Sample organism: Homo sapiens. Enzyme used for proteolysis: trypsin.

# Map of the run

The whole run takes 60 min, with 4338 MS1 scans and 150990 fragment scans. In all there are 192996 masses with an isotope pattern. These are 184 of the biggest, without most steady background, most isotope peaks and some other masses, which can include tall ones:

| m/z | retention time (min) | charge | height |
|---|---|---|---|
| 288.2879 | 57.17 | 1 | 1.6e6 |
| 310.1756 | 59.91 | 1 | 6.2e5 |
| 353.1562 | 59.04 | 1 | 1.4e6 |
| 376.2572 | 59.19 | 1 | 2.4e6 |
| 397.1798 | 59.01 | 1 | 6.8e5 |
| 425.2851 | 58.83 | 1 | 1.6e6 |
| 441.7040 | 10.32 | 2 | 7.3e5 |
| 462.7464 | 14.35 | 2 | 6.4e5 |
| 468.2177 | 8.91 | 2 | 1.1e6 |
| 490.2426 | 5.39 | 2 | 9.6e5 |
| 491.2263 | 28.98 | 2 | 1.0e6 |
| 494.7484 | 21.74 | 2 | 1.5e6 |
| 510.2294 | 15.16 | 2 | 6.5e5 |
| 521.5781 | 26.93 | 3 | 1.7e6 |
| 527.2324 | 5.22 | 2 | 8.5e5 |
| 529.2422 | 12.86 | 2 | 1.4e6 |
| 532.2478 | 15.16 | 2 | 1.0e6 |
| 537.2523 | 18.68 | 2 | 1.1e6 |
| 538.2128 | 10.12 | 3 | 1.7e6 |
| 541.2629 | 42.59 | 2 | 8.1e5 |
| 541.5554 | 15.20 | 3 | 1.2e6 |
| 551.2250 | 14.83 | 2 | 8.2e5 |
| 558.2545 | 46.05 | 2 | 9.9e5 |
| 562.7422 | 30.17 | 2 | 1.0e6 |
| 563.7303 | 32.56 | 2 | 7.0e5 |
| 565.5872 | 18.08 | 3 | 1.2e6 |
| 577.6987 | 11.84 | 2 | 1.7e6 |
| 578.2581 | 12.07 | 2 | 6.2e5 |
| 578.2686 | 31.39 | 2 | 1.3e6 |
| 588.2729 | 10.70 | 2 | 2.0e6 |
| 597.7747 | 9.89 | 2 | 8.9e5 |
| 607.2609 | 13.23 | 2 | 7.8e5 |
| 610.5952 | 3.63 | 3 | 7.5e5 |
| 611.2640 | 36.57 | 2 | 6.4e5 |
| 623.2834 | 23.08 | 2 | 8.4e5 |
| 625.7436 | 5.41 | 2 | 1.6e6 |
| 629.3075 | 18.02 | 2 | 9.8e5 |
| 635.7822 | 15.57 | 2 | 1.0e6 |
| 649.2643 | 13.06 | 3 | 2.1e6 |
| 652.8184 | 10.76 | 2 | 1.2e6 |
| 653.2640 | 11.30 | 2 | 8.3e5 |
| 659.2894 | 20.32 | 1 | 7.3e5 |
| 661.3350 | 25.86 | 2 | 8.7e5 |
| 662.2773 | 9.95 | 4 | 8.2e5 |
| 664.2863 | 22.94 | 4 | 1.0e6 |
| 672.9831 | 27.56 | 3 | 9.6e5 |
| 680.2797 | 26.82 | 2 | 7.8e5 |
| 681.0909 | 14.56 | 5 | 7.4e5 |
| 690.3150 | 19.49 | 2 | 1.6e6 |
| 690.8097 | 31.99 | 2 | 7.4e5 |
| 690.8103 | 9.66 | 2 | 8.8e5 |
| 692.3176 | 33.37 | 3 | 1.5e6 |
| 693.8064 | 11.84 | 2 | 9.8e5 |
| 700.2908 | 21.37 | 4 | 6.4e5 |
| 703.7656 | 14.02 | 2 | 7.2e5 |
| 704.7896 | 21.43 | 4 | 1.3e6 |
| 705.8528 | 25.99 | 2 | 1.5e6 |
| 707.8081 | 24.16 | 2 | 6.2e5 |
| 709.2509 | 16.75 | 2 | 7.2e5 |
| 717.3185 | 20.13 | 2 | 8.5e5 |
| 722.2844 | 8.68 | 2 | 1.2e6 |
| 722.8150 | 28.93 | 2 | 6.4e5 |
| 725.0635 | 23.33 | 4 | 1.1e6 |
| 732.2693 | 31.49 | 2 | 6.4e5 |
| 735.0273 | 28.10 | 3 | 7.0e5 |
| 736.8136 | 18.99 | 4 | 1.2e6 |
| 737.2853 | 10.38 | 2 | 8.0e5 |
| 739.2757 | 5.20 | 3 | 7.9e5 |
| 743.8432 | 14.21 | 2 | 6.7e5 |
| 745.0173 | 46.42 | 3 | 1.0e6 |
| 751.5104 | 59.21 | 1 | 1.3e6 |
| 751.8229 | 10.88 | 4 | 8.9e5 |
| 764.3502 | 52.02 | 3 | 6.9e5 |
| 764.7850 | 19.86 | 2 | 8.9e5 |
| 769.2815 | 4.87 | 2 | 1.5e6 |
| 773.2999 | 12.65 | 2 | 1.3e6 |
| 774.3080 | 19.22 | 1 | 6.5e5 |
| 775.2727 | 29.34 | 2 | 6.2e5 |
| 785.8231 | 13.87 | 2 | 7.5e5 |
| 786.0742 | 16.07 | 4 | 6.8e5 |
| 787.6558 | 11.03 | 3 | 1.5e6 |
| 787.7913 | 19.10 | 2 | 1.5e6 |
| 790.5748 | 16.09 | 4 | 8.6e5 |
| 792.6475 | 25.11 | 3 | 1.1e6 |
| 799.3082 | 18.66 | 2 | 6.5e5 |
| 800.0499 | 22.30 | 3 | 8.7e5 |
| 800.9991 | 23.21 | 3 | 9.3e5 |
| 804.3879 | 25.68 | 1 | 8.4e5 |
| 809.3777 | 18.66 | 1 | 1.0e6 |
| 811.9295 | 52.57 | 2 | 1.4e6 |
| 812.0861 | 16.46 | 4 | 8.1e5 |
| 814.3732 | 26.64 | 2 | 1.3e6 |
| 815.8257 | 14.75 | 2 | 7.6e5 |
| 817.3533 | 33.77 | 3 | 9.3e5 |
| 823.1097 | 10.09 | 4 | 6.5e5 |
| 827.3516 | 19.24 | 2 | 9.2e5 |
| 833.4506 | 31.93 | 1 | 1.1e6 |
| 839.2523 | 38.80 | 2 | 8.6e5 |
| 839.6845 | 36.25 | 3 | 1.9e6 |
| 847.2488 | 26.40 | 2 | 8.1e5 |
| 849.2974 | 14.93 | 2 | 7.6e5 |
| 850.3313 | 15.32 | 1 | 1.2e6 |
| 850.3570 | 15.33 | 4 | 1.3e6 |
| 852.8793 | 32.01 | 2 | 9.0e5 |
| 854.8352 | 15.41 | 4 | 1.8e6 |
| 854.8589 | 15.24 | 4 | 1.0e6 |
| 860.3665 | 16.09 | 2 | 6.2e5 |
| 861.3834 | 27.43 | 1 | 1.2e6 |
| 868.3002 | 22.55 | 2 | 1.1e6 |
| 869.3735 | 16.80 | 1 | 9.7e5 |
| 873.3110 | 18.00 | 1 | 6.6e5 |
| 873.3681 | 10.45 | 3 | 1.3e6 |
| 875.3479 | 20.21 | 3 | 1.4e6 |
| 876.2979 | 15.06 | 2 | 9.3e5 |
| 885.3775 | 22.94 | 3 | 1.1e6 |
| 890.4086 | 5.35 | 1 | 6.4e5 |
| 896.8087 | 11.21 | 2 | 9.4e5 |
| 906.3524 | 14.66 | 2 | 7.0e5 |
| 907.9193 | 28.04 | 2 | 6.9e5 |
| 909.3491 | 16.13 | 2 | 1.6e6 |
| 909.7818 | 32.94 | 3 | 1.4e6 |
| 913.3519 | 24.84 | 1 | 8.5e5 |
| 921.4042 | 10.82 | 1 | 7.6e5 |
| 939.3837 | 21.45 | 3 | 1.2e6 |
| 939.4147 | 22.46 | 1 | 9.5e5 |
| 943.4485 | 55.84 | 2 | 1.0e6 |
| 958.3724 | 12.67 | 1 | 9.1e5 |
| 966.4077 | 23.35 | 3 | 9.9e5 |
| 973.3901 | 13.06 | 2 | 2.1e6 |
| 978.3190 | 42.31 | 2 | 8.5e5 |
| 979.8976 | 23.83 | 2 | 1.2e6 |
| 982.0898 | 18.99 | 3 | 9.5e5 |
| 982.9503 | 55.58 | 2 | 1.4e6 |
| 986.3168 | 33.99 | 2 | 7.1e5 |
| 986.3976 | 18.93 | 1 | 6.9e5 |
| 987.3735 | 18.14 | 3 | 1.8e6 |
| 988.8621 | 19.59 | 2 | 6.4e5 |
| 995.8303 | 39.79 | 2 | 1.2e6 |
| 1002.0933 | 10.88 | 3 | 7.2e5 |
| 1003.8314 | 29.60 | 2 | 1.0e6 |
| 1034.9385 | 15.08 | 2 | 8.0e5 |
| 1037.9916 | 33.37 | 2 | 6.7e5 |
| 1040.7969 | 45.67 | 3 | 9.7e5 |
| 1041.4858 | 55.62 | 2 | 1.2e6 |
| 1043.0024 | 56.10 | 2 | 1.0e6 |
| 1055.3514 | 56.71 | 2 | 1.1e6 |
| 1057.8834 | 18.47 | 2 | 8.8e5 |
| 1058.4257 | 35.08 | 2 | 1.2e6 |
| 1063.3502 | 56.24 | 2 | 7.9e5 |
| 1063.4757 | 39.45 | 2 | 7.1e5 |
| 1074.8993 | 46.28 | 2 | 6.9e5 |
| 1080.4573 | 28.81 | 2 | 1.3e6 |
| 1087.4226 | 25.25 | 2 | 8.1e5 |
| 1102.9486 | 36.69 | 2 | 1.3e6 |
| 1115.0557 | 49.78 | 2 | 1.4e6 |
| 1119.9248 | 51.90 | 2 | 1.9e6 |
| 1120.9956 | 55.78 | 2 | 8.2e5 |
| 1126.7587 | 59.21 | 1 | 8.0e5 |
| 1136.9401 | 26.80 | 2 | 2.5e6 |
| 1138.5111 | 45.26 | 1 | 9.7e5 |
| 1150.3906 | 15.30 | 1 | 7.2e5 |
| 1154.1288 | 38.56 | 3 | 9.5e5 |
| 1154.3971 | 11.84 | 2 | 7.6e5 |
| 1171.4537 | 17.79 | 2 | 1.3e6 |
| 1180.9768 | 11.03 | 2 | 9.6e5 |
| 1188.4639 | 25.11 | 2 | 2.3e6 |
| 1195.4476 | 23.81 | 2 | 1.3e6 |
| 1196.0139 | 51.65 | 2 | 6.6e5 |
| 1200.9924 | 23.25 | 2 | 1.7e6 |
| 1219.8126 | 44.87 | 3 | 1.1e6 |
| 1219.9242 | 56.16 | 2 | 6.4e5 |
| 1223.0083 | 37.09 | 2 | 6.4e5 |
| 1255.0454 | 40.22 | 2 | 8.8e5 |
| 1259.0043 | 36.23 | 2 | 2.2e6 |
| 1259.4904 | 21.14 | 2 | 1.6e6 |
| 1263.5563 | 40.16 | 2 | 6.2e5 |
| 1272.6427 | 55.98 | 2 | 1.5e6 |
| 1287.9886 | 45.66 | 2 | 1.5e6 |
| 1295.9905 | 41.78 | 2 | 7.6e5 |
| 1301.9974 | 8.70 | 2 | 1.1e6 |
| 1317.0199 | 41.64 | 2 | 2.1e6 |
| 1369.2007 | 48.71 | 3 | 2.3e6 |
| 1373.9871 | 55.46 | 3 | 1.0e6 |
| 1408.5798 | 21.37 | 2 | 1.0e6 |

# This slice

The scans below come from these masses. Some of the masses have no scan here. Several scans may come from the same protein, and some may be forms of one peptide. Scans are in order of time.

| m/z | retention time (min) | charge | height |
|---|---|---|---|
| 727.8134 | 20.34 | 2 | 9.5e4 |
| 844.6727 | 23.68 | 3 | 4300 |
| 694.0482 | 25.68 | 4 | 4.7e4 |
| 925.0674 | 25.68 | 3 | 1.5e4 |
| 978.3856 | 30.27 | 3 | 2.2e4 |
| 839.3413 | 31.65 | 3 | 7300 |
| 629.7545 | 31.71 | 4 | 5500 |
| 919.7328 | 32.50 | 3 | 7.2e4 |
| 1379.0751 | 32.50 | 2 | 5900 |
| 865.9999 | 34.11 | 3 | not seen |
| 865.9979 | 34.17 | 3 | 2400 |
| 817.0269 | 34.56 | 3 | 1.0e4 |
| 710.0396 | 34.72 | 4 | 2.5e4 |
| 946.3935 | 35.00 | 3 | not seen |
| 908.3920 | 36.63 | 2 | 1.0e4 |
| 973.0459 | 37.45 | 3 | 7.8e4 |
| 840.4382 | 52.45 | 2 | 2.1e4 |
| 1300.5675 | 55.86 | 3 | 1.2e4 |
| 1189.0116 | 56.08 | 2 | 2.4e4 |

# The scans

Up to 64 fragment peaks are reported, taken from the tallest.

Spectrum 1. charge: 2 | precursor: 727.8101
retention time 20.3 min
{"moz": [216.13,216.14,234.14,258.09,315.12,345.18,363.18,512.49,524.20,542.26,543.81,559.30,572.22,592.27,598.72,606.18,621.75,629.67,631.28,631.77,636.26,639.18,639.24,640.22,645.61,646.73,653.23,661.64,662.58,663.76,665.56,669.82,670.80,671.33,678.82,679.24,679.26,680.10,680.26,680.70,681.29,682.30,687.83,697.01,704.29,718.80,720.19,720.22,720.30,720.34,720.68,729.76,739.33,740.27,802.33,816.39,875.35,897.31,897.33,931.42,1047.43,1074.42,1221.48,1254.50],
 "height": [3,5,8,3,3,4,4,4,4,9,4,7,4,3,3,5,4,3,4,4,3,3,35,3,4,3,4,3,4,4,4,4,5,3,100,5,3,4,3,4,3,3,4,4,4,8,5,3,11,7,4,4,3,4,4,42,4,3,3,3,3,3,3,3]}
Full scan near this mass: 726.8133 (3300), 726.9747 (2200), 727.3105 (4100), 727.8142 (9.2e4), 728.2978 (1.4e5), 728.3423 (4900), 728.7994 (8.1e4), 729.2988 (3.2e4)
Hits:
1) KLS(+79.97)DDPC(+57.02)PVESK (probable)
Interpreted peaks: 216.14 [y2-H2O] | 234.14 [y2] | 345.18 [y3-H2O] | 524.20 [b4] | 559.30 [y5] | 598.72 [y10-NH3²⁺] | 639.24 [b5] | 663.76 [y11²⁺] | 678.82 [p-H3PO4²⁺] | 718.80 [p-H2O²⁺] | 816.39 [y7] | 931.42 [y8] | 1074.42 [b9-H2O] | 1221.48 [b10]

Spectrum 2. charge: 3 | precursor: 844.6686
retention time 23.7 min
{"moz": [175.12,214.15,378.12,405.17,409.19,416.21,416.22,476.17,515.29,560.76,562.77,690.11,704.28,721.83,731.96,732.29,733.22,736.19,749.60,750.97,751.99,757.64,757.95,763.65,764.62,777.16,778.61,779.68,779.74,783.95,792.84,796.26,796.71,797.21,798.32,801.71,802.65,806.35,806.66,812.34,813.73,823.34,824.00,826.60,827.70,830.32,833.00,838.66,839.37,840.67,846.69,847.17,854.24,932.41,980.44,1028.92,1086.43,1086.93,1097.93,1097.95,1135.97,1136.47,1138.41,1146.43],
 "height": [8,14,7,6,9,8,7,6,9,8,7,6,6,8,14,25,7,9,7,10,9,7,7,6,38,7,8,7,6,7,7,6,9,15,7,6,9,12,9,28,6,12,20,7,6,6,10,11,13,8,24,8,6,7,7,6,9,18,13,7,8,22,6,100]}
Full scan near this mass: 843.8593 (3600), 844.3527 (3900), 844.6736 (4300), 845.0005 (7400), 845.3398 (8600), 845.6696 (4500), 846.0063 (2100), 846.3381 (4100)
Hits:
1) NM(+15.99)VDLVNTHHLHS(+79.97)SSDDEDDR (uncertain)
2) NM(+15.99)VDLVNTHHLHSS(+79.97)SDDEDDR (outside chance)
3) NM(+15.99)VDLVNTHHLHSSS(+79.97)DDEDDR (outside chance)
These differ only in where the modification sits.
Interpreted peaks for the first candidate: 175.12 [y1] | 405.17 [y3] | 476.17 [b4] | 757.64 [y19³⁺] | 806.66 [y20³⁺] | 823.34 [p-CH4SO³⁺] | 838.66 [p-H2O³⁺] | 1028.92 [y17²⁺] | 1086.43 [y18²⁺] | 1086.93 [y18²⁺+i] | 1135.97 [y19²⁺]

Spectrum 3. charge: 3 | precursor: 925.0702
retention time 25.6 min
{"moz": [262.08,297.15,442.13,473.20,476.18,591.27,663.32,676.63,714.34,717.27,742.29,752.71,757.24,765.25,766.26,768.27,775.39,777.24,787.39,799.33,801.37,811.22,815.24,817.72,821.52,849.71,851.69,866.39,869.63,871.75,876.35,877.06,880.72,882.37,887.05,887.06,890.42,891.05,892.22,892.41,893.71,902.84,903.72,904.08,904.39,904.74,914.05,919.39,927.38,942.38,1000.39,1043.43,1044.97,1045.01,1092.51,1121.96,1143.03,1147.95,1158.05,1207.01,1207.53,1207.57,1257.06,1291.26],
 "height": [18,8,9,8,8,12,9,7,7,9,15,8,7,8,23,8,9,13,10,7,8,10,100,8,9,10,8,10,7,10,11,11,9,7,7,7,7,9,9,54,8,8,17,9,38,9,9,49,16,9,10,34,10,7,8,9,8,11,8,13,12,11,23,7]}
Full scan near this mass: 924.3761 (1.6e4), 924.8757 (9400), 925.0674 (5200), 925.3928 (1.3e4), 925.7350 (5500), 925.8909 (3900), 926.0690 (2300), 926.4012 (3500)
Hits:
1) NM(+15.99)VDLVNTHHLHSSS(+79.97)DDEDDRLK (uncertain)
2) NM(+15.99)VDLVNTHHLHSS(+79.97)SDDEDDRLK (outside chance)
3) NM(+15.99)VDLVNTHHLHS(+79.97)SSDDEDDRLK (outside chance)
These differ only in where the modification sits.
Interpreted peaks for the first candidate: 262.08 [b2] | 297.15 [b3-CH4SO] | 476.18 [b4] | 714.34 [b12²⁺] | 742.29 [y12²⁺] | 775.39 [y6] | 801.37 [b14²⁺] | 876.35 [b15-NH3²⁺] | 887.05 [y22³⁺] | 890.42 [y7] | 892.41 [p-H3PO4³⁺] | 919.39 [p-NH3³⁺] | 927.38 [y15-NH3²⁺] | 942.38 [b16²⁺] | 1043.43 [y17²⁺] | 1121.96 [b19²⁺] | 1158.05 [y20-H3PO4²⁺] | 1207.01 [y20²⁺] | 1207.57 [y21-H3PO4²⁺]

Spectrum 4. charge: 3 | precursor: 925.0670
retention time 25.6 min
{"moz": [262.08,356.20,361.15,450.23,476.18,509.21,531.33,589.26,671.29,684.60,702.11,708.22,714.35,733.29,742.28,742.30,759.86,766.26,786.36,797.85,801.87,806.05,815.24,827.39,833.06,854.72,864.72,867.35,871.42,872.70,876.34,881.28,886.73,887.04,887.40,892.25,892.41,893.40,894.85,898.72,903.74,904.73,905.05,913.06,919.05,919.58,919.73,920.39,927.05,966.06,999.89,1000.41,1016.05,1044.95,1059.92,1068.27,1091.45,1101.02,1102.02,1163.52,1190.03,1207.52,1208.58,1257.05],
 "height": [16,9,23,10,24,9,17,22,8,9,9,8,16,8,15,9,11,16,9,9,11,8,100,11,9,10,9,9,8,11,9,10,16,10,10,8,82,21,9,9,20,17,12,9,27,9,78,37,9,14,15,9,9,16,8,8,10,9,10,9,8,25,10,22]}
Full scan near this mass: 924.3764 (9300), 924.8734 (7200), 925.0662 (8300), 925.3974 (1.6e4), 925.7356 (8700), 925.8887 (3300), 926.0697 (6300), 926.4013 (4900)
Hits:
1) NM(+15.99)VDLVNTHHLHSSS(+79.97)DDEDDRLK (uncertain)
2) NM(+15.99)VDLVNTHHLHS(+79.97)SSDDEDDRLK (outside chance)
3) NM(+15.99)VDLVNTHHLHSS(+79.97)SDDEDDRLK (outside chance)
These differ only in where the modification sits.
Interpreted peaks for the first candidate: 262.08 [b2] | 361.15 [b3] | 476.18 [b4] | 531.33 [y4] | 589.26 [b5] | 671.29 [b6-NH3] | 714.35 [b12²⁺] | 733.29 [y12-H2O²⁺] | 742.28 [y12²⁺] | 867.35 [y14²⁺] | 892.41 [p-H3PO4³⁺] | 893.40 [b16-H3PO4²⁺] | 919.05 [p-H2O³⁺] | 999.89 [b17²⁺]

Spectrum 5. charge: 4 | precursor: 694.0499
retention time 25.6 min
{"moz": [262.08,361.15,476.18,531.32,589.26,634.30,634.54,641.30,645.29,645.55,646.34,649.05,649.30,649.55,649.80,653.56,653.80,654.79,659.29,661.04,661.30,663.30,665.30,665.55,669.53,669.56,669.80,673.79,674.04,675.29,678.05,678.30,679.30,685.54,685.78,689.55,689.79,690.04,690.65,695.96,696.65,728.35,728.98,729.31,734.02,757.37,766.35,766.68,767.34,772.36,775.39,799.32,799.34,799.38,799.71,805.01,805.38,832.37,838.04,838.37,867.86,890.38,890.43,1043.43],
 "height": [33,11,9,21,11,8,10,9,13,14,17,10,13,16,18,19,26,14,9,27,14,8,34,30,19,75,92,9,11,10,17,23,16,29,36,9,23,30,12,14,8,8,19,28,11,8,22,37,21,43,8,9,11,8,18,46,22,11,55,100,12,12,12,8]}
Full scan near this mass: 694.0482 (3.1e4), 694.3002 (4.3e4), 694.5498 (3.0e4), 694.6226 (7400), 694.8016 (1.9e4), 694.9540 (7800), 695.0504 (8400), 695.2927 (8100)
Hits:
1) NM(+15.99)VDLVNTHHLHS(+79.97)SSDDEDDRLK (outside chance)
2) NM(+15.99)VDLVNTHHLHSS(+79.97)SDDEDDRLK (outside chance)
3) NM(+15.99)VDLVNTHHLHSSS(+79.97)DDEDDRLK (outside chance)
4) NM(+15.99)VDLVNT(+79.97)HHLHSSSDDEDDRLK (outside chance)
These differ only in where the modification sits.
Interpreted peaks for the first candidate: 262.08 [b2] | 361.15 [b3] | 476.18 [b4] | 531.32 [y4] | 589.26 [b5] | 646.34 [y5] | 669.56 [p-H3PO4⁴⁺] | 669.80 [p-H3PO4⁴⁺+i] | 678.05 [p-CH4SO⁴⁺] | 678.30 [p-CH4SO⁴⁺+i] | 689.55 [p-H2O⁴⁺] | 689.79 [p-NH3⁴⁺] | 690.04 [p-NH3⁴⁺+i] | 695.96 [y17³⁺] | 728.98 [y18³⁺] | 729.31 [y18³⁺+i] | 757.37 [y6-H2O] | 766.68 [y19³⁺] | 775.39 [y6] | 805.01 [y20³⁺] | 838.04 [y21³⁺] | 838.37 [y21³⁺+i] | 1043.43 [y17²⁺]

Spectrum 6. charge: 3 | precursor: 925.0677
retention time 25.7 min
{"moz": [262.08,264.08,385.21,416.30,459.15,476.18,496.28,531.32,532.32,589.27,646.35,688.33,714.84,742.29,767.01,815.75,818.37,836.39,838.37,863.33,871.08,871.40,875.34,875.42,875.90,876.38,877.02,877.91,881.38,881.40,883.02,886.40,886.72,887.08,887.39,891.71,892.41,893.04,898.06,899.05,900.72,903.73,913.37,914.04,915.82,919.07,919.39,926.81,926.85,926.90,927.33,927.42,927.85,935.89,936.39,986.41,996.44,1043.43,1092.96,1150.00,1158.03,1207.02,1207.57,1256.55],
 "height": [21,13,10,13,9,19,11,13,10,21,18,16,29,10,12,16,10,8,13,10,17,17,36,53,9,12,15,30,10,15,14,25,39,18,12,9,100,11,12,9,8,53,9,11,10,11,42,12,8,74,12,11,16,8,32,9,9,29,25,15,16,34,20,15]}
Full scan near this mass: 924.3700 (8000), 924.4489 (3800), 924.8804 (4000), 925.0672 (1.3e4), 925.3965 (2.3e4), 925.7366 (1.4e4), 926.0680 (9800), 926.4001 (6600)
Hits:
1) NM(+15.99)VDLVNTHHLHS(+79.97)SSDDEDDRLK (uncertain)
2) NM(+15.99)VDLVNTHHLHSSS(+79.97)DDEDDRLK (outside chance)
3) NM(+15.99)VDLVNTHHLHSS(+79.97)SDDEDDRLK (outside chance)
These differ only in where the modification sits.
Interpreted peaks for the first candidate: 262.08 [b2] | 416.30 [y3] | 459.15 [b4-NH3] | 476.18 [b4] | 531.32 [y4] | 589.27 [b5] | 646.35 [y5] | 688.33 [b6] | 742.29 [y12²⁺] | 818.37 [y14-H3PO4²⁺] | 886.40 [b8-NH3] | 892.41 [p-H3PO4³⁺] | 903.73 [p-CH4SO³⁺] | 919.07 [p-H2O³⁺] | 919.39 [p-NH3³⁺] | 935.89 [y15²⁺] | 986.41 [y16²⁺] | 1043.43 [y17²⁺] | 1092.96 [y18²⁺] | 1158.03 [y20-H3PO4²⁺] | 1207.02 [y20²⁺] | 1207.57 [y21-H3PO4²⁺] | 1256.55 [y21²⁺]

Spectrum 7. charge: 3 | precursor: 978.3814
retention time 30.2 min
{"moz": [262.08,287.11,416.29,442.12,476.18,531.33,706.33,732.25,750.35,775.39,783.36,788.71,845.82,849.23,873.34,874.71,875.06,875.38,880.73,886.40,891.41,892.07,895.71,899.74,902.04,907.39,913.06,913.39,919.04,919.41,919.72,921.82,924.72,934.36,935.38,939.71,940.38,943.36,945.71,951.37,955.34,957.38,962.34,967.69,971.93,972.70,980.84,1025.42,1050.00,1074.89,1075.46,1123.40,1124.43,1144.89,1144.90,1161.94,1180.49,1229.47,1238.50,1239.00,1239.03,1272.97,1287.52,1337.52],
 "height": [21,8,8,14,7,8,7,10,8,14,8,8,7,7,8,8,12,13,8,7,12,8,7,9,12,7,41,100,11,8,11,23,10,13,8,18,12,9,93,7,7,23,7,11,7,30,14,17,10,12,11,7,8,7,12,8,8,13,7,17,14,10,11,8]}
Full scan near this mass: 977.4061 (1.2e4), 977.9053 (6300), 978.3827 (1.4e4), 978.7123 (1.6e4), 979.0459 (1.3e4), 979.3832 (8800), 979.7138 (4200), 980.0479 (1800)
Hits:
1) NM(+15.99)VDLVNTHHLHS(+79.97)S(+79.97)S(+79.97)DDEDDRLK (outside chance)
2) NM(+15.99)VDLVNT(+79.97)HHLHS(+79.97)S(+79.97)SDDEDDRLK (outside chance)
3) NM(+15.99)VDLVNT(+79.97)HHLHS(+79.97)SS(+79.97)DDEDDRLK (outside chance)
These differ only in where the modification sits.
Interpreted peaks for the first candidate: 262.08 [b2] | 476.18 [b4] | 531.33 [y4] | 775.39 [y6] | 886.40 [b8-NH3] | 945.71 [p-H3PO4³⁺] | 972.70 [p-NH3³⁺] | 1123.40 [y17²⁺] | 1180.49 [y19-H3PO4²⁺] | 1229.47 [y19²⁺] | 1287.52 [y21-H3PO4²⁺]

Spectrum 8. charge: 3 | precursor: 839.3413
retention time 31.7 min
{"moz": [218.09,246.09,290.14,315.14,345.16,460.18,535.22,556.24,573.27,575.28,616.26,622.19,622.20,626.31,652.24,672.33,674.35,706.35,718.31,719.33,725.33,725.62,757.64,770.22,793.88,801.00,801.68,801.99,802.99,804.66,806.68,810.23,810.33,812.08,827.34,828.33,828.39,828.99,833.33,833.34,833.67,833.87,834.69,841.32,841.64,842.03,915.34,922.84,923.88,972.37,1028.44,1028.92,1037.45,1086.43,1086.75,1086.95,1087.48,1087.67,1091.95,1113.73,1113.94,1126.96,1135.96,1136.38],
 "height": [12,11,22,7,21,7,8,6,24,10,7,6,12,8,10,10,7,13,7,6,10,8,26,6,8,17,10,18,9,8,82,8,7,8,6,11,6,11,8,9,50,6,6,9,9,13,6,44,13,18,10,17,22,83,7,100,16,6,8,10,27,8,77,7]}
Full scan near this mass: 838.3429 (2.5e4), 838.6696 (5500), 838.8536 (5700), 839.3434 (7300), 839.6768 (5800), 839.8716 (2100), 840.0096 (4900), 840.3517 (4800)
Hits:
1) NMVDLVNTHHLHS(+79.97)SSDDEDDR (outside chance)
2) NMVDLVNTHHLHSS(+79.97)SDDEDDR (outside chance)
3) NMVDLVNTHHLHSSS(+79.97)DDEDDR (outside chance)
These differ only in where the modification sits.
Interpreted peaks for the first candidate: 218.09 [a2] | 246.09 [b2] | 290.14 [y2] | 345.16 [b3] | 460.18 [b4] | 556.24 [b5-NH3] | 573.27 [b5] | 672.33 [b6] | 706.35 [b12²⁺] | 757.64 [y19³⁺] | 806.68 [p-H3PO4³⁺] | 833.67 [p-NH3³⁺] | 922.84 [y15²⁺] | 972.37 [y16²⁺] | 1028.92 [y17²⁺] | 1037.45 [y18-H3PO4²⁺] | 1086.43 [y18²⁺] | 1113.94 [b19²⁺] | 1126.96 [y19-H2O²⁺] | 1135.96 [y19²⁺]

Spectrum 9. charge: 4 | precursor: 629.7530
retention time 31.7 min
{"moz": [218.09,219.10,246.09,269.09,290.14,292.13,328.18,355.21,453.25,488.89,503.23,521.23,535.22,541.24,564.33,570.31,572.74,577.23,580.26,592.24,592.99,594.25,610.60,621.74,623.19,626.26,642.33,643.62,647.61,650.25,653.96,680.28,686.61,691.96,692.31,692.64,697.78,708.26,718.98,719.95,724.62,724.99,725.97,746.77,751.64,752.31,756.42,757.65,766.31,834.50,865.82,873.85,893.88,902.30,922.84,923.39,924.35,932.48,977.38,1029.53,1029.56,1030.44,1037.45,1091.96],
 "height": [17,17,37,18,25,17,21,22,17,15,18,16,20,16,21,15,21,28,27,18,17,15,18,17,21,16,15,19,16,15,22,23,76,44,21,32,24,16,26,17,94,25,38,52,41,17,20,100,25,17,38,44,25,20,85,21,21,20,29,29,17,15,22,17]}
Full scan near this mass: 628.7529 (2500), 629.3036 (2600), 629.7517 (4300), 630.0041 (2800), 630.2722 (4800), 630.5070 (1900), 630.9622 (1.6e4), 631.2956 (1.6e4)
Hits:
1) NMVDLVNTHHLHSSS(+79.97)DDEDDR (uncertain)
2) NMVDLVNTHHLHS(+79.97)SSDDEDDR (outside chance)
3) NMVDLVNTHHLHSS(+79.97)SDDEDDR (outside chance)
These differ only in where the modification sits.
Interpreted peaks for the first candidate: 218.09 [a2] | 246.09 [b2] | 290.14 [y2] | 697.78 [y12-H3PO4²⁺] | 724.62 [y18³⁺] | 746.77 [y12²⁺] | 757.65 [y19³⁺] | 766.31 [y13-H3PO4²⁺] | 865.82 [y14²⁺] | 873.85 [y15-H3PO4²⁺] | 922.84 [y15²⁺] | 923.39 [y16-H3PO4²⁺] | 1037.45 [y18-H3PO4²⁺]

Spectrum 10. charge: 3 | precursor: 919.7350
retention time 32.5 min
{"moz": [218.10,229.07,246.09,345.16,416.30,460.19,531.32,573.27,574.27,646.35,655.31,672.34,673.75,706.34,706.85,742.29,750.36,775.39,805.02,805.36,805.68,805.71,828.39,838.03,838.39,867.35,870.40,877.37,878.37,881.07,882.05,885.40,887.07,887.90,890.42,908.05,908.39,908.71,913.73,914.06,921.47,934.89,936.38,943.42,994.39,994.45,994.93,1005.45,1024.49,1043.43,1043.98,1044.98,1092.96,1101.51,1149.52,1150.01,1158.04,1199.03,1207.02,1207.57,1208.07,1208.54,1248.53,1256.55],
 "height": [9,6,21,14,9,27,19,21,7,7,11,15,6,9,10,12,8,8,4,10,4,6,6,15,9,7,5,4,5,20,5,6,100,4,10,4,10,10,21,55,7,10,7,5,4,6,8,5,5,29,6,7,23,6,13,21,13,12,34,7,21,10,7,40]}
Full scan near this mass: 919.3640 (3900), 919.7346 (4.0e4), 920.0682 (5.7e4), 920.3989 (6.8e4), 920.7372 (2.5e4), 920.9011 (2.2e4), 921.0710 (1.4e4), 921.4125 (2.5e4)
Hits:
1) NMVDLVNTHHLHSSS(+79.97)DDEDDRLK (uncertain)
2) NMVDLVNTHHLHSS(+79.97)SDDEDDRLK (outside chance)
3) NMVDLVNTHHLHS(+79.97)SSDDEDDRLK (outside chance)
These differ only in where the modification sits.
Interpreted peaks for the first candidate: 218.10 [a2] | 229.07 [b2-NH3] | 246.09 [b2] | 345.16 [b3] | 416.30 [y3] | 460.19 [b4] | 531.32 [y4] | 573.27 [b5] | 646.35 [y5] | 655.31 [b6-NH3] | 672.34 [b6] | 673.75 [y11²⁺] | 706.34 [b12²⁺] | 706.85 [b12²⁺+i] | 742.29 [y12²⁺] | 775.39 [y6] | 838.03 [y21³⁺] | 867.35 [y14²⁺] | 870.40 [b8-NH3] | 885.40 [b16-H3PO4²⁺] | 887.07 [p-H3PO4³⁺] | 890.42 [y7] | 913.73 [p-H2O³⁺] | 914.06 [p-NH3³⁺] | 994.45 [y17-H3PO4²⁺] | 1005.45 [y8] | 1024.49 [b9] | 1043.43 [y17²⁺] | 1043.98 [y18-H3PO4²⁺] | 1092.96 [y18²⁺] | 1149.52 [y19²⁺] | 1150.01 [y19²⁺+i] | 1158.04 [y20-H3PO4²⁺] | 1207.02 [y20²⁺] | 1207.57 [y21-H3PO4²⁺] | 1208.07 [y21-H3PO4²⁺+i] | 1248.53 [y11-H3PO4] | 1256.55 [y21²⁺]

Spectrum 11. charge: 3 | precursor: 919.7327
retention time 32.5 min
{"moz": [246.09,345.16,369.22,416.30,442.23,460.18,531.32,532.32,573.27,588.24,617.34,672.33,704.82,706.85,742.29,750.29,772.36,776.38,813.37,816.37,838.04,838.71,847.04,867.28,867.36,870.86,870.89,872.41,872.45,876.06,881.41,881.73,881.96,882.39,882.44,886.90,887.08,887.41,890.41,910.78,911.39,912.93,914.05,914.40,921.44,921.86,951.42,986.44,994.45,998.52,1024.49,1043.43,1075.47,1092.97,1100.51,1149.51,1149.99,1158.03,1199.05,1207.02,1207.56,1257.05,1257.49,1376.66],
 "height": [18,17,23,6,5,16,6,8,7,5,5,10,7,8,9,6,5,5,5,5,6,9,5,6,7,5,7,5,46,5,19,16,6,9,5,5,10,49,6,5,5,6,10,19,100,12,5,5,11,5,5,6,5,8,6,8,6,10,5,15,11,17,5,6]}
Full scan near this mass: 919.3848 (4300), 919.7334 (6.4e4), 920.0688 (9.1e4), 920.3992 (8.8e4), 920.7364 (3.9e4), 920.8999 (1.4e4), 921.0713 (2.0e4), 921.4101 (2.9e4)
Hits:
1) NMVDLVNTHHLHS(+79.97)SSDDEDDRLK (outside chance)
2) NMVDLVNTHHLHSSS(+79.97)DDEDDRLK (outside chance)
3) NMVDLVNTHHLHSS(+79.97)SDDEDDRLK (outside chance)
These differ only in where the modification sits.
Interpreted peaks for the first candidate: 246.09 [b2] | 345.16 [b3] | 416.30 [y3] | 442.23 [int DLVN] | 460.18 [b4] | 531.32 [y4] | 573.27 [b5] | 672.33 [b6] | 742.29 [y12²⁺] | 867.36 [y14²⁺] | 872.41 [y7-H2O] | 886.90 [y15-H3PO4²⁺] | 887.08 [p-H3PO4³⁺] | 887.41 [b8] | 890.41 [y7] | 914.05 [p-NH3³⁺] | 1024.49 [b9] | 1043.43 [y17²⁺] | 1092.97 [y18²⁺] | 1100.51 [y19-H3PO4²⁺] | 1149.51 [y19²⁺] | 1158.03 [y20-H3PO4²⁺] | 1207.02 [y20²⁺] | 1207.56 [y21-H3PO4²⁺] | 1257.05 [b22-H3PO4²⁺]

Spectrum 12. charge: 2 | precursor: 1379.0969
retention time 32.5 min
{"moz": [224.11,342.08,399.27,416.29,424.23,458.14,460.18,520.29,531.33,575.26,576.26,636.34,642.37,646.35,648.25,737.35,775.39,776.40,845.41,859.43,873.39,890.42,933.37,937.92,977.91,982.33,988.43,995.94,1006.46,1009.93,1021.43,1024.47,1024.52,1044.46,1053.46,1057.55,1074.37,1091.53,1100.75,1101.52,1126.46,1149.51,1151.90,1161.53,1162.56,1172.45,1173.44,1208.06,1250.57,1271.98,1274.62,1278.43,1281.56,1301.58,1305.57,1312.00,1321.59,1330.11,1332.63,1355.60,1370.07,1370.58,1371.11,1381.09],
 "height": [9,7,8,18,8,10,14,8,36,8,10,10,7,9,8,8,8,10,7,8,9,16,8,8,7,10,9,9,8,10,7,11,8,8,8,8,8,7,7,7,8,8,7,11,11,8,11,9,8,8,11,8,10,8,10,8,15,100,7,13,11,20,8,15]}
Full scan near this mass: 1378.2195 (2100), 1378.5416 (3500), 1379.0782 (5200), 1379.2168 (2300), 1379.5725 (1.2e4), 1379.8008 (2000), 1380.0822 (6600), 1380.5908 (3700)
Hits:
1) NMVDLVNTHHLHSS(+79.97)SDDEDDRLK (outside chance)
2) NMVDLVNTHHLHSSS(+79.97)DDEDDRLK (outside chance)
3) NMVDLVNTHHLHS(+79.97)SSDDEDDRLK (outside chance)
These differ only in where the modification sits.
Interpreted peaks for the first candidate: 399.27 [y3-NH3] | 416.29 [y3] | 460.18 [b4] | 531.33 [y4] | 646.35 [y5] | 775.39 [y6] | 873.39 [y7-NH3] | 890.42 [y7] | 977.91 [y16-NH3²⁺] | 988.43 [y8-NH3] | 1006.46 [b9-H2O] | 1024.47 [b9] | 1149.51 [y19²⁺] | 1161.53 [b10] | 1274.62 [b11] | 1330.11 [p-H3PO4²⁺] | 1370.07 [p-H2O²⁺] | 1370.58 [p-NH3²⁺]

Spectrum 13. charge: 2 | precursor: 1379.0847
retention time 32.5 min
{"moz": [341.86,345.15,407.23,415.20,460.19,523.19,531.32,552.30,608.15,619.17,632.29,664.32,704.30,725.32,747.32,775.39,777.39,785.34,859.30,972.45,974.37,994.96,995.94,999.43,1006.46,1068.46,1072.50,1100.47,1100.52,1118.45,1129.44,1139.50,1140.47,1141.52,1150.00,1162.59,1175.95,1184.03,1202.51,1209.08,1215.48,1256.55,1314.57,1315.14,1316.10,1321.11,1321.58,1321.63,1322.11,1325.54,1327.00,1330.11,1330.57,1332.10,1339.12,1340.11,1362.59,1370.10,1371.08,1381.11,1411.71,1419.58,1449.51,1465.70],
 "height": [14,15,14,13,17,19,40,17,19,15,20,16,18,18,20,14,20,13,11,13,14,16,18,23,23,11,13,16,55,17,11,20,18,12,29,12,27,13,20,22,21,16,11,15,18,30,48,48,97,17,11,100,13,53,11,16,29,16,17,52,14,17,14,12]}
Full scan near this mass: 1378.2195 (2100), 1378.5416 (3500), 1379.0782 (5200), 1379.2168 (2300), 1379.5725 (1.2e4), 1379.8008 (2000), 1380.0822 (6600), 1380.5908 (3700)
Hits:
1) NMVDLVNTHHLHSSS(+79.97)DDEDDRLK (outside chance)
2) NMVDLVNTHHLHSS(+79.97)SDDEDDRLK (outside chance)
3) NMVDLVNTHHLHS(+79.97)SSDDEDDRLK (outside chance)
These differ only in where the modification sits.
Interpreted peaks for the first candidate: 345.15 [b3] | 460.19 [b4] | 531.32 [y4] | 775.39 [y6] | 1006.46 [b9-H2O] | 1100.52 [y19-H3PO4²⁺] | 1256.55 [y21²⁺] | 1330.11 [p-H3PO4²⁺] | 1370.10 [p-H2O²⁺] | 1411.71 [b12]

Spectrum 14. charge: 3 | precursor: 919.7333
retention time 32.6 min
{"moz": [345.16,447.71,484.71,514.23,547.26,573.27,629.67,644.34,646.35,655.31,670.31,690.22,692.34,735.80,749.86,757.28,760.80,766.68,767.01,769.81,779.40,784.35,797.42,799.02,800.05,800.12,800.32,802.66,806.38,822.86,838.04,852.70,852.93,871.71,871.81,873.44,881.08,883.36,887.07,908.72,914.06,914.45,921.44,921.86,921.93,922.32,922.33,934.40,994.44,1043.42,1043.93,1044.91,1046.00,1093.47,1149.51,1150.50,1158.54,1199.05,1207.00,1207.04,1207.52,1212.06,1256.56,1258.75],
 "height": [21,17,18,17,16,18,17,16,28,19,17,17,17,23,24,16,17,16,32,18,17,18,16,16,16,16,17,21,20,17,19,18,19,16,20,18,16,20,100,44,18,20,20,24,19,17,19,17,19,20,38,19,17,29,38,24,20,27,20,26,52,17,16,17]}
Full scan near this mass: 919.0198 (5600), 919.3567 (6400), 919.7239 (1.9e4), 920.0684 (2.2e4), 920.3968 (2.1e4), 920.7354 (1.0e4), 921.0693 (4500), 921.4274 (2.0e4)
Hits:
1) NMVDLVNTHHLHSSS(+79.97)DDEDDRLK (outside chance)
2) NMVDLVNTHHLHSS(+79.97)SDDEDDRLK (outside chance)
3) NMVDLVNTHHLHS(+79.97)SSDDEDDRLK (outside chance)
4) NMVDLVNT(+79.97)HHLHSSSDDEDDRLK (outside chance)
These differ only in where the modification sits.
Interpreted peaks for the first candidate: 345.16 [b3] | 573.27 [b5] | 646.35 [y5] | 655.31 [b6-NH3] | 749.86 [b13²⁺] | 838.04 [y21³⁺] | 887.07 [p-H3PO4³⁺] | 914.06 [p-NH3³⁺] | 934.40 [b16²⁺] | 994.44 [y17-H3PO4²⁺] | 1043.42 [y17²⁺] | 1043.93 [y17²⁺+i] | 1149.51 [y19²⁺] | 1207.04 [y20²⁺] | 1256.56 [y21²⁺]

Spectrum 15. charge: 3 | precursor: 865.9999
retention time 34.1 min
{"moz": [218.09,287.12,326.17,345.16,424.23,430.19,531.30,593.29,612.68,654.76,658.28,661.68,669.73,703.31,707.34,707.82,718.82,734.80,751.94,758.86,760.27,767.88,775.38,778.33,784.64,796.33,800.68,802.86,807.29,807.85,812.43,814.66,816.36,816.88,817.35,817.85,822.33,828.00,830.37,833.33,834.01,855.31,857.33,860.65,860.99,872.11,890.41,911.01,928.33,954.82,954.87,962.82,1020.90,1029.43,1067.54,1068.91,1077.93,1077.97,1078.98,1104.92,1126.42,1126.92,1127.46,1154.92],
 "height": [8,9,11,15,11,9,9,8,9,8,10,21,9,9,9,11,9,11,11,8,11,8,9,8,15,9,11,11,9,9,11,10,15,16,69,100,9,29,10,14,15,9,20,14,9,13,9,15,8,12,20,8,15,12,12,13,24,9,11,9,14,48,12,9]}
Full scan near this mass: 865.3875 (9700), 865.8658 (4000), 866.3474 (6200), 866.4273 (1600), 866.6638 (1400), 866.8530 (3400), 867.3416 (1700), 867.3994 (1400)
Hits:
1) NMVDLVNTHHLHS(+79.97)S(+79.97)SDDEDDR (outside chance)
2) NMVDLVNTHHLHS(+79.97)SS(+79.97)DDEDDR (outside chance)
3) NMVDLVNTHHLHSS(+79.97)S(+79.97)DDEDDR (outside chance)
These differ only in where the modification sits.
Interpreted peaks for the first candidate: 218.09 [a2] | 345.16 [b3] | 612.68 [y10-H3PO4²⁺] | 661.68 [y10²⁺] | 833.33 [p-H3PO4³⁺] | 962.82 [y15²⁺] | 1068.91 [y17²⁺] | 1104.92 [b19-H3PO4²⁺] | 1126.42 [y18²⁺]

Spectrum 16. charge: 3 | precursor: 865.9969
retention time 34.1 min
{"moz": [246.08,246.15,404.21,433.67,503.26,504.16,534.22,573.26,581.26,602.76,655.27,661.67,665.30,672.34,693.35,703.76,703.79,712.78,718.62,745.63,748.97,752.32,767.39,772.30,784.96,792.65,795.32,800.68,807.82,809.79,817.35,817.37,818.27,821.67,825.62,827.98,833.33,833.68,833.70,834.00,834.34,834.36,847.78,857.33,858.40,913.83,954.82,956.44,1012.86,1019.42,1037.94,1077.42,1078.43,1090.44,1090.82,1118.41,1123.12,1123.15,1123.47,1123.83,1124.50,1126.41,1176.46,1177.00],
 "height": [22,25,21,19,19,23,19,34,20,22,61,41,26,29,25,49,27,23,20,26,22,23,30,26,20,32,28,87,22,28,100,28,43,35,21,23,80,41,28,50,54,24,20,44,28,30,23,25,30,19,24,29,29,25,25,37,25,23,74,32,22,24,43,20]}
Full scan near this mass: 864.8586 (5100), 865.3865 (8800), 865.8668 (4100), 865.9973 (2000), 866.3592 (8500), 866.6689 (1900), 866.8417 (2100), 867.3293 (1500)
Hits:
1) NMVDLVNTHHLHS(+79.97)SS(+79.97)DDEDDR (outside chance)
2) NMVDLVNTHHLHS(+79.97)S(+79.97)SDDEDDR (outside chance)
3) NMVDLVNTHHLHSS(+79.97)S(+79.97)DDEDDR (outside chance)
These differ only in where the modification sits.
Interpreted peaks for the first candidate: 534.22 [y4] | 573.26 [b5] | 581.26 [b10²⁺] | 661.67 [y10²⁺] | 672.34 [b6] | 827.98 [y20³⁺] | 833.33 [p-H3PO4³⁺] | 913.83 [y15-H3PO4²⁺] | 1077.42 [y18-H3PO4²⁺] | 1126.41 [y18²⁺]

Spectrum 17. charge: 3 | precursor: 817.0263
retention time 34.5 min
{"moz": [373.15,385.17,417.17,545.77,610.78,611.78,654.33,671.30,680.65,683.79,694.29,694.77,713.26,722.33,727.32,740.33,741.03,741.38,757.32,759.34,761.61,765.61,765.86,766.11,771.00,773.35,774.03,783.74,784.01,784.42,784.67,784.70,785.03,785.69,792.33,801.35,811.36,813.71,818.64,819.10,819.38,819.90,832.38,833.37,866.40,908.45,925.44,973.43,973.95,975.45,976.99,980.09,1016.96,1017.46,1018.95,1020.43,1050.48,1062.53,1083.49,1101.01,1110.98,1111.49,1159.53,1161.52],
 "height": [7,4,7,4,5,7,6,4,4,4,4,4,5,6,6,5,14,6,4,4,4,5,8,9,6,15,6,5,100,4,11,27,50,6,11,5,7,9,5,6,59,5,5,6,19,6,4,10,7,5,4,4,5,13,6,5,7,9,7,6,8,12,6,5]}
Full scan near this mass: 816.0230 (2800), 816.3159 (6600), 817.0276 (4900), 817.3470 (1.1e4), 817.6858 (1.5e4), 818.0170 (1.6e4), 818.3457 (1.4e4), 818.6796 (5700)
Hits:
1) MPGMSPANPSLHS(+79.97)PVPDASHSPR (secure)
Interpreted peaks: 417.17 [b4] | 610.78 [b12²⁺] | 654.33 [y6] | 683.79 [y12²⁺] | 740.33 [y13²⁺] | 792.33 [b15²⁺] | 811.36 [p-NH3³⁺] | 832.38 [y15²⁺] | 866.40 [y8] | 973.43 [y18²⁺] | 1016.96 [y19²⁺] | 1062.53 [y10] | 1083.49 [b11] | 1110.98 [y21²⁺] | 1111.49 [y21²⁺+i] | 1159.53 [y22²⁺]

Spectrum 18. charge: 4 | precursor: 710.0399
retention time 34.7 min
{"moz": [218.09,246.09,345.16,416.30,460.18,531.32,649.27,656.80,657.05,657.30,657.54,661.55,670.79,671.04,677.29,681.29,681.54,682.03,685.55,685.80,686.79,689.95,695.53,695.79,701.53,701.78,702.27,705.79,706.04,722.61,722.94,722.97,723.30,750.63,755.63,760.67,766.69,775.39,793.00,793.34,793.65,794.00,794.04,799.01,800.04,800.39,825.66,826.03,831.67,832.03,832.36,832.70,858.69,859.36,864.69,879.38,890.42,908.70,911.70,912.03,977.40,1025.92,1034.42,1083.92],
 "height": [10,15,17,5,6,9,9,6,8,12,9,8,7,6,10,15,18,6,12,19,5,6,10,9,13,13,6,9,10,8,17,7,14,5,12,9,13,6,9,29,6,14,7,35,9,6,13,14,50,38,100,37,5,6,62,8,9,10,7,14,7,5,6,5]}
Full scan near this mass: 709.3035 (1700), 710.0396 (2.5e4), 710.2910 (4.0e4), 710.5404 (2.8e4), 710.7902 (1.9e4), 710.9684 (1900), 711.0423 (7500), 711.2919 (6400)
Hits:
1) NMVDLVNTHHLHS(+79.97)S(+79.97)SDDEDDRLK (outside chance)
2) NMVDLVNTHHLHS(+79.97)SS(+79.97)DDEDDRLK (outside chance)
3) NMVDLVNTHHLHSS(+79.97)S(+79.97)DDEDDRLK (outside chance)
4) NMVDLVNT(+79.97)HHLHS(+79.97)SSDDEDDRLK (outside chance)
These differ only in where the modification sits.
Interpreted peaks for the first candidate: 218.09 [a2] | 246.09 [b2] | 345.16 [b3] | 416.30 [y3] | 460.18 [b4] | 531.32 [y4] | 685.55 [p-H3PO4⁴⁺] | 685.80 [p-H3PO4⁴⁺+i] | 705.79 [p-NH3⁴⁺] | 706.04 [p-NH3⁴⁺+i] | 722.61 [y17³⁺] | 722.94 [y17³⁺+i] | 755.63 [y18³⁺] | 775.39 [y6] | 793.34 [y19³⁺] | 831.67 [y20³⁺] | 864.69 [y21³⁺] | 890.42 [y7] | 977.40 [y16-H3PO4²⁺] | 1034.42 [y17-H3PO4²⁺]

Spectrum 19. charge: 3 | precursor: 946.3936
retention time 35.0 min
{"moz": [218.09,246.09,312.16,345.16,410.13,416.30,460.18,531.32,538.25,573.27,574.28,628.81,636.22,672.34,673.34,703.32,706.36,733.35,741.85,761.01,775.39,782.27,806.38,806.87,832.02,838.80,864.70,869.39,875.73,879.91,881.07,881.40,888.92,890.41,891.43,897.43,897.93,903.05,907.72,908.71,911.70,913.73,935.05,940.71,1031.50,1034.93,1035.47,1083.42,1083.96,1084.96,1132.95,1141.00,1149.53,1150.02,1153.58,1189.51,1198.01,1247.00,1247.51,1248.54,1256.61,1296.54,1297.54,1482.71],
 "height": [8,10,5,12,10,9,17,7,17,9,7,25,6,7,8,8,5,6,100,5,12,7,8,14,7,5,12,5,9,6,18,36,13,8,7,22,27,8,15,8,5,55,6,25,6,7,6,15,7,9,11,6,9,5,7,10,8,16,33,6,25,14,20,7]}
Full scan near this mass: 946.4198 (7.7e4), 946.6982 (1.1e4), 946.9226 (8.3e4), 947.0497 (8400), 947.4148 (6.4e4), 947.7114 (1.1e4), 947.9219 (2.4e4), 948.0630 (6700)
Hits:
1) NMVDLVNTHHLHSS(+79.97)S(+79.97)DDEDDRLK (outside chance)
2) NMVDLVNTHHLHS(+79.97)S(+79.97)SDDEDDRLK (outside chance)
3) NMVDLVNTHHLHS(+79.97)SS(+79.97)DDEDDRLK (outside chance)
4) NMVDLVNT(+79.97)HHLHS(+79.97)SSDDEDDRLK (outside chance)
These differ only in where the modification sits.
Interpreted peaks for the first candidate: 218.09 [a2] | 246.09 [b2] | 345.16 [b3] | 416.30 [y3] | 460.18 [b4] | 531.32 [y4] | 573.27 [b5] | 628.81 [b11-H2O²⁺] | 672.34 [b6] | 706.36 [b12²⁺] | 775.39 [y6] | 782.27 [y12²⁺] | 838.80 [y13²⁺] | 864.70 [y21³⁺] | 890.41 [y7] | 913.73 [p-H3PO4³⁺] | 940.71 [p-NH3³⁺] | 1083.42 [y17²⁺] | 1083.96 [y18-H3PO4²⁺] | 1132.95 [y18²⁺] | 1189.51 [y19²⁺] | 1198.01 [y20-H3PO4²⁺] | 1247.00 [y20²⁺] | 1247.51 [y20²⁺+i] | 1256.61 [b11-H2O] | 1296.54 [y21²⁺]

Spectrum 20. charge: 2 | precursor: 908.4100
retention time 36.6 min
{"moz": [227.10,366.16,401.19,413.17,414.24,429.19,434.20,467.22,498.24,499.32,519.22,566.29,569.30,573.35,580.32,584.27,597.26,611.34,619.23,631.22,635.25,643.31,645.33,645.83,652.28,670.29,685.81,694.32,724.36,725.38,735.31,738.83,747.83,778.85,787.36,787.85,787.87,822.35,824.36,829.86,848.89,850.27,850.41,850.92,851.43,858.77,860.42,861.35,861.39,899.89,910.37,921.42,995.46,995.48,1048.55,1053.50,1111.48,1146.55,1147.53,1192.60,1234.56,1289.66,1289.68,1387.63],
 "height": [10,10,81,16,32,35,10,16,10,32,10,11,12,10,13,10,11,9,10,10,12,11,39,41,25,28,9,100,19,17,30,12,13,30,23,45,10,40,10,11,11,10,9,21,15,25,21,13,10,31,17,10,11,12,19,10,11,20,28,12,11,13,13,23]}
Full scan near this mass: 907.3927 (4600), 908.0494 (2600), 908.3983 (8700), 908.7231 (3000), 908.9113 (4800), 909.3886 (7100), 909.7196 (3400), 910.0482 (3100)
Hits:
1) AGNWPGSPQVSGPS(+79.97)PAAR (secure)
Interpreted peaks: 401.19 [a4] | 414.24 [y4] | 429.19 [b4] | 566.29 [int PGSPQV] | 580.32 [y6-H3PO4] | 645.33 [y14-H3PO4²⁺] | 645.83 [y14-H3PO4²⁺+i] | 652.28 [b7-H2O] | 670.29 [b7] | 685.81 [y14-NH3²⁺] | 694.32 [y14²⁺] | 724.36 [y8-H3PO4] | 735.31 [y7] | 778.85 [y15-NH3²⁺] | 787.36 [y15²⁺] | 822.35 [y8] | 899.89 [p-NH3²⁺] | 921.42 [y9] | 1048.55 [y11-H3PO4] | 1192.60 [y13-H3PO4] | 1289.66 [y14-H3PO4] | 1387.63 [y14]

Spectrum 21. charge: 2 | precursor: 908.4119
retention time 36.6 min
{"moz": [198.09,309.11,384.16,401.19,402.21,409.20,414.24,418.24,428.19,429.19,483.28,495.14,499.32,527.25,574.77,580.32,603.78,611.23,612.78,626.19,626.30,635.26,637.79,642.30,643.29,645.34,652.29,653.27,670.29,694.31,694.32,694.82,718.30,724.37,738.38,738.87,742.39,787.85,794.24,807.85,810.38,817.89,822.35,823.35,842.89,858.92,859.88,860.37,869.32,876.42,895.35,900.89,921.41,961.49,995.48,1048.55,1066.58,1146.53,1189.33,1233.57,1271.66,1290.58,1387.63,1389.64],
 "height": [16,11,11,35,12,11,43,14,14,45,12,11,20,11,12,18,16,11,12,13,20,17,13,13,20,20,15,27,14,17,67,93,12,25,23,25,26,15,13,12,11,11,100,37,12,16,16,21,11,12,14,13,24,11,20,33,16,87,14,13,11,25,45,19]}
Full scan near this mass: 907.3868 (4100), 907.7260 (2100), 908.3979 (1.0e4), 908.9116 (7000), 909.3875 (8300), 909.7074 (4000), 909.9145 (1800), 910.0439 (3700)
Same precursor as scan 20 and at about the same time. Shared peaks include scan 20's b4, b7, y4, y8, y9, y14 and y14²⁺.
Hits:
1) AGNWPGSPQVSGPS(+79.97)PAAR (probable)
Interpreted peaks: 401.19 [a4] | 414.24 [y4] | 429.19 [b4] | 580.32 [y6-H3PO4] | 642.30 [a7] | 645.34 [y14-H3PO4²⁺] | 652.29 [b7-H2O] | 653.27 [b7-NH3] | 670.29 [b7] | 694.32 [y14²⁺] | 694.82 [y14²⁺+i] | 718.30 [y7-NH3] | 724.37 [y8-H3PO4] | 738.38 [y15-H3PO4²⁺] | 822.35 [y8] | 921.41 [y9] | 1048.55 [y11-H3PO4] | 1146.53 [y11] | 1233.57 [y12] | 1290.58 [y13] | 1387.63 [y14]

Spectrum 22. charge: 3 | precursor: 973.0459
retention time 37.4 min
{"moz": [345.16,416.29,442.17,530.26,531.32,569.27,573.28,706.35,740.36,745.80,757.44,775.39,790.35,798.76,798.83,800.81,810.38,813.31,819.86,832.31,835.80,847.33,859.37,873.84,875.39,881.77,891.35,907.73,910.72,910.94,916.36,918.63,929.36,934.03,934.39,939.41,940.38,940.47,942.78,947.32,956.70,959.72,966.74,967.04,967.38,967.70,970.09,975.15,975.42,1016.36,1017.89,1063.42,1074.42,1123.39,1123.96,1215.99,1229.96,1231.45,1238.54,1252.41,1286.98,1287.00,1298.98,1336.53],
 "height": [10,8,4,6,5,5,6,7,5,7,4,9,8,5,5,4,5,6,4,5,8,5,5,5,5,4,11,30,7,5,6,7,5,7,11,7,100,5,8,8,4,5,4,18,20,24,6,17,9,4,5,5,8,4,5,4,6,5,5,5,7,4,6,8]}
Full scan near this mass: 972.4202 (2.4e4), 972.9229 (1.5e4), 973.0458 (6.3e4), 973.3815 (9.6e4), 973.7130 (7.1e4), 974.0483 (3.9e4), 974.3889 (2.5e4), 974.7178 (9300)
Hits:
1) NMVDLVNTHHLHS(+79.97)S(+79.97)S(+79.97)DDEDDRLK (uncertain)
Interpreted peaks: 345.16 [b3] | 416.29 [y3] | 442.17 [b4-H2O] | 531.32 [y4] | 573.28 [b5] | 706.35 [b12²⁺] | 775.39 [y6] | 891.35 [y21³⁺] | 940.38 [p-H3PO4³⁺] | 947.32 [y14²⁺] | 967.04 [p-H2O³⁺] | 967.38 [p-NH3³⁺] | 1074.42 [y17-H3PO4²⁺] | 1123.39 [y17²⁺] | 1123.96 [y18-H3PO4²⁺] | 1287.00 [y20²⁺] | 1336.53 [y21²⁺]

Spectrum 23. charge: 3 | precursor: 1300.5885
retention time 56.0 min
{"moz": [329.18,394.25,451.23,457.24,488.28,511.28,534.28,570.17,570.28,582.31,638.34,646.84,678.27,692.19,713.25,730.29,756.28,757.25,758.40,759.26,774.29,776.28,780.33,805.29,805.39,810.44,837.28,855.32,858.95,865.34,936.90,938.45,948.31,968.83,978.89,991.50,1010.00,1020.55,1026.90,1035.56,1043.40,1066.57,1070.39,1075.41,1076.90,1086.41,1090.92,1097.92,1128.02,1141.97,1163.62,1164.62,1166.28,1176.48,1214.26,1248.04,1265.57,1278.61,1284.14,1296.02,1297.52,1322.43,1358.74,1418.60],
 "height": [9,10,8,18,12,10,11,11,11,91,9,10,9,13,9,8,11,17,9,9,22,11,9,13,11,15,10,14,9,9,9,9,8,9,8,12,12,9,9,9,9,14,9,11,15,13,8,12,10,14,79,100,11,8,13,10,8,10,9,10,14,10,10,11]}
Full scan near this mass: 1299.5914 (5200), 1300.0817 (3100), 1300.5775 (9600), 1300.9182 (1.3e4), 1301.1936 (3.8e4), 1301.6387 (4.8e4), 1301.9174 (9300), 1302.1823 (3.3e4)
Hits:
1) SVNEDDNPPS(+79.97)PIGGDMM(+15.99)DSLISQLQPPPQQQPFPK (outside chance)
2) SVNEDDNPPS(+79.97)PIGGDM(+15.99)MDSLISQLQPPPQQQPFPK (outside chance)
3) SVNEDDNPPSPIGGDMM(+15.99)DSLIS(+79.97)QLQPPPQQQPFPK (outside chance)
4) SVNEDDNPPSPIGGDMM(+15.99)DS(+79.97)LISQLQPPPQQQPFPK (outside chance)
These differ only in where the modification sits.
Interpreted peaks for the first candidate: 329.18 [int ISQ] | 451.23 [int PPQQ] | 457.24 [int SQLQ] | 488.28 [y4] | 582.31 [y10²⁺] | 756.28 [b7-H2O] | 758.40 [y13-NH3²⁺] | 774.29 [b7] | 810.44 [y14²⁺] | 1066.57 [y9] | 1163.62 [y10] | 1164.62 [y10+i]

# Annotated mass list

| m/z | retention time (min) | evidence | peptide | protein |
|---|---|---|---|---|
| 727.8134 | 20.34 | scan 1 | KLS(+79.97)DDPC(+57.02)PVESK | MED14 |
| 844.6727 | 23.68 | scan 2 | NM(+15.99)VDLVNTHHLHS(+79.97)SSDDEDDR (site uncertain) | PPP6R1 |
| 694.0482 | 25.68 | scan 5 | NM(+15.99)VDLVNTHHLHS(+79.97)SSDDEDDRLK (site uncertain) | PPP6R1 |
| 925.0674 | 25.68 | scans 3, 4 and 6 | NM(+15.99)VDLVNTHHLHSSS(+79.97)DDEDDRLK (site uncertain) | PPP6R1 |
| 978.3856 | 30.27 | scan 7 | NM(+15.99)VDLVNTHHLHS(+79.97)S(+79.97)S(+79.97)DDEDDRLK (only a guess) | PPP6R1, if the peptide is right |
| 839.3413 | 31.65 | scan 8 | NMVDLVNTHHLHS(+79.97)SSDDEDDR (site uncertain) | PPP6R1 |
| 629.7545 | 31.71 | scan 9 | NMVDLVNTHHLHSSS(+79.97)DDEDDR (site uncertain) | PPP6R1 |
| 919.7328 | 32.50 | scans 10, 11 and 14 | NMVDLVNTHHLHSSS(+79.97)DDEDDRLK (site uncertain) | PPP6R1 |
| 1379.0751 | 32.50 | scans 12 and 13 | NMVDLVNTHHLHSSS(+79.97)DDEDDRLK (site uncertain) | PPP6R1 |
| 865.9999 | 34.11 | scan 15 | NMVDLVNTHHLHS(+79.97)S(+79.97)SDDEDDR (site uncertain) | PPP6R1 |
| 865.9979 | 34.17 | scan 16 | NMVDLVNTHHLHS(+79.97)SS(+79.97)DDEDDR (site uncertain) | PPP6R1 |
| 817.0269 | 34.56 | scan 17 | MPGMSPANPSLHS(+79.97)PVPDASHSPR | MED14 |
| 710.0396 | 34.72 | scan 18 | NMVDLVNTHHLHS(+79.97)S(+79.97)SDDEDDRLK (only a guess) | PPP6R1, if the peptide is right |
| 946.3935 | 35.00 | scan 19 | NMVDLVNTHHLHSS(+79.97)S(+79.97)DDEDDRLK (only a guess) | PPP6R1, if the peptide is right |
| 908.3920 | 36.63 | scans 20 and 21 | AGNWPGSPQVSGPS(+79.97)PAAR | MED14 |
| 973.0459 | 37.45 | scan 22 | NMVDLVNTHHLHS(+79.97)S(+79.97)S(+79.97)DDEDDRLK (uncertain) | PPP6R1, if the peptide is right |
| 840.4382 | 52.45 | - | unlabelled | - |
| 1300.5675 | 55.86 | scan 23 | SVNEDDNPPS(+79.97)PIGGDMM(+15.99)DSLISQLQPPPQQQPFPK (only a guess) | MED14, if the peptide is right |
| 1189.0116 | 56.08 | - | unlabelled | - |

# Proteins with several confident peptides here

- Scans 1, 17, 20 and 21: 3 peptides of Mediator of RNA polymerase II transcription subunit 14 (MED14, O60244). These scans cover residues 615-626 and 1106-1146 of its 1454 residues. Scan 23 may belong here too.
- Scans 2, 3, 4, 5, 6, 8, 9, 10, 11, 12, 13, 14, 15 and 16: 2 peptides of Serine/threonine-protein phosphatase 6 regulatory subunit 1 (PPP6R1, Q9UPN7). These scans cover residues 517-539 of its 881 residues. Scans 7, 18, 19 and 22 may belong here too.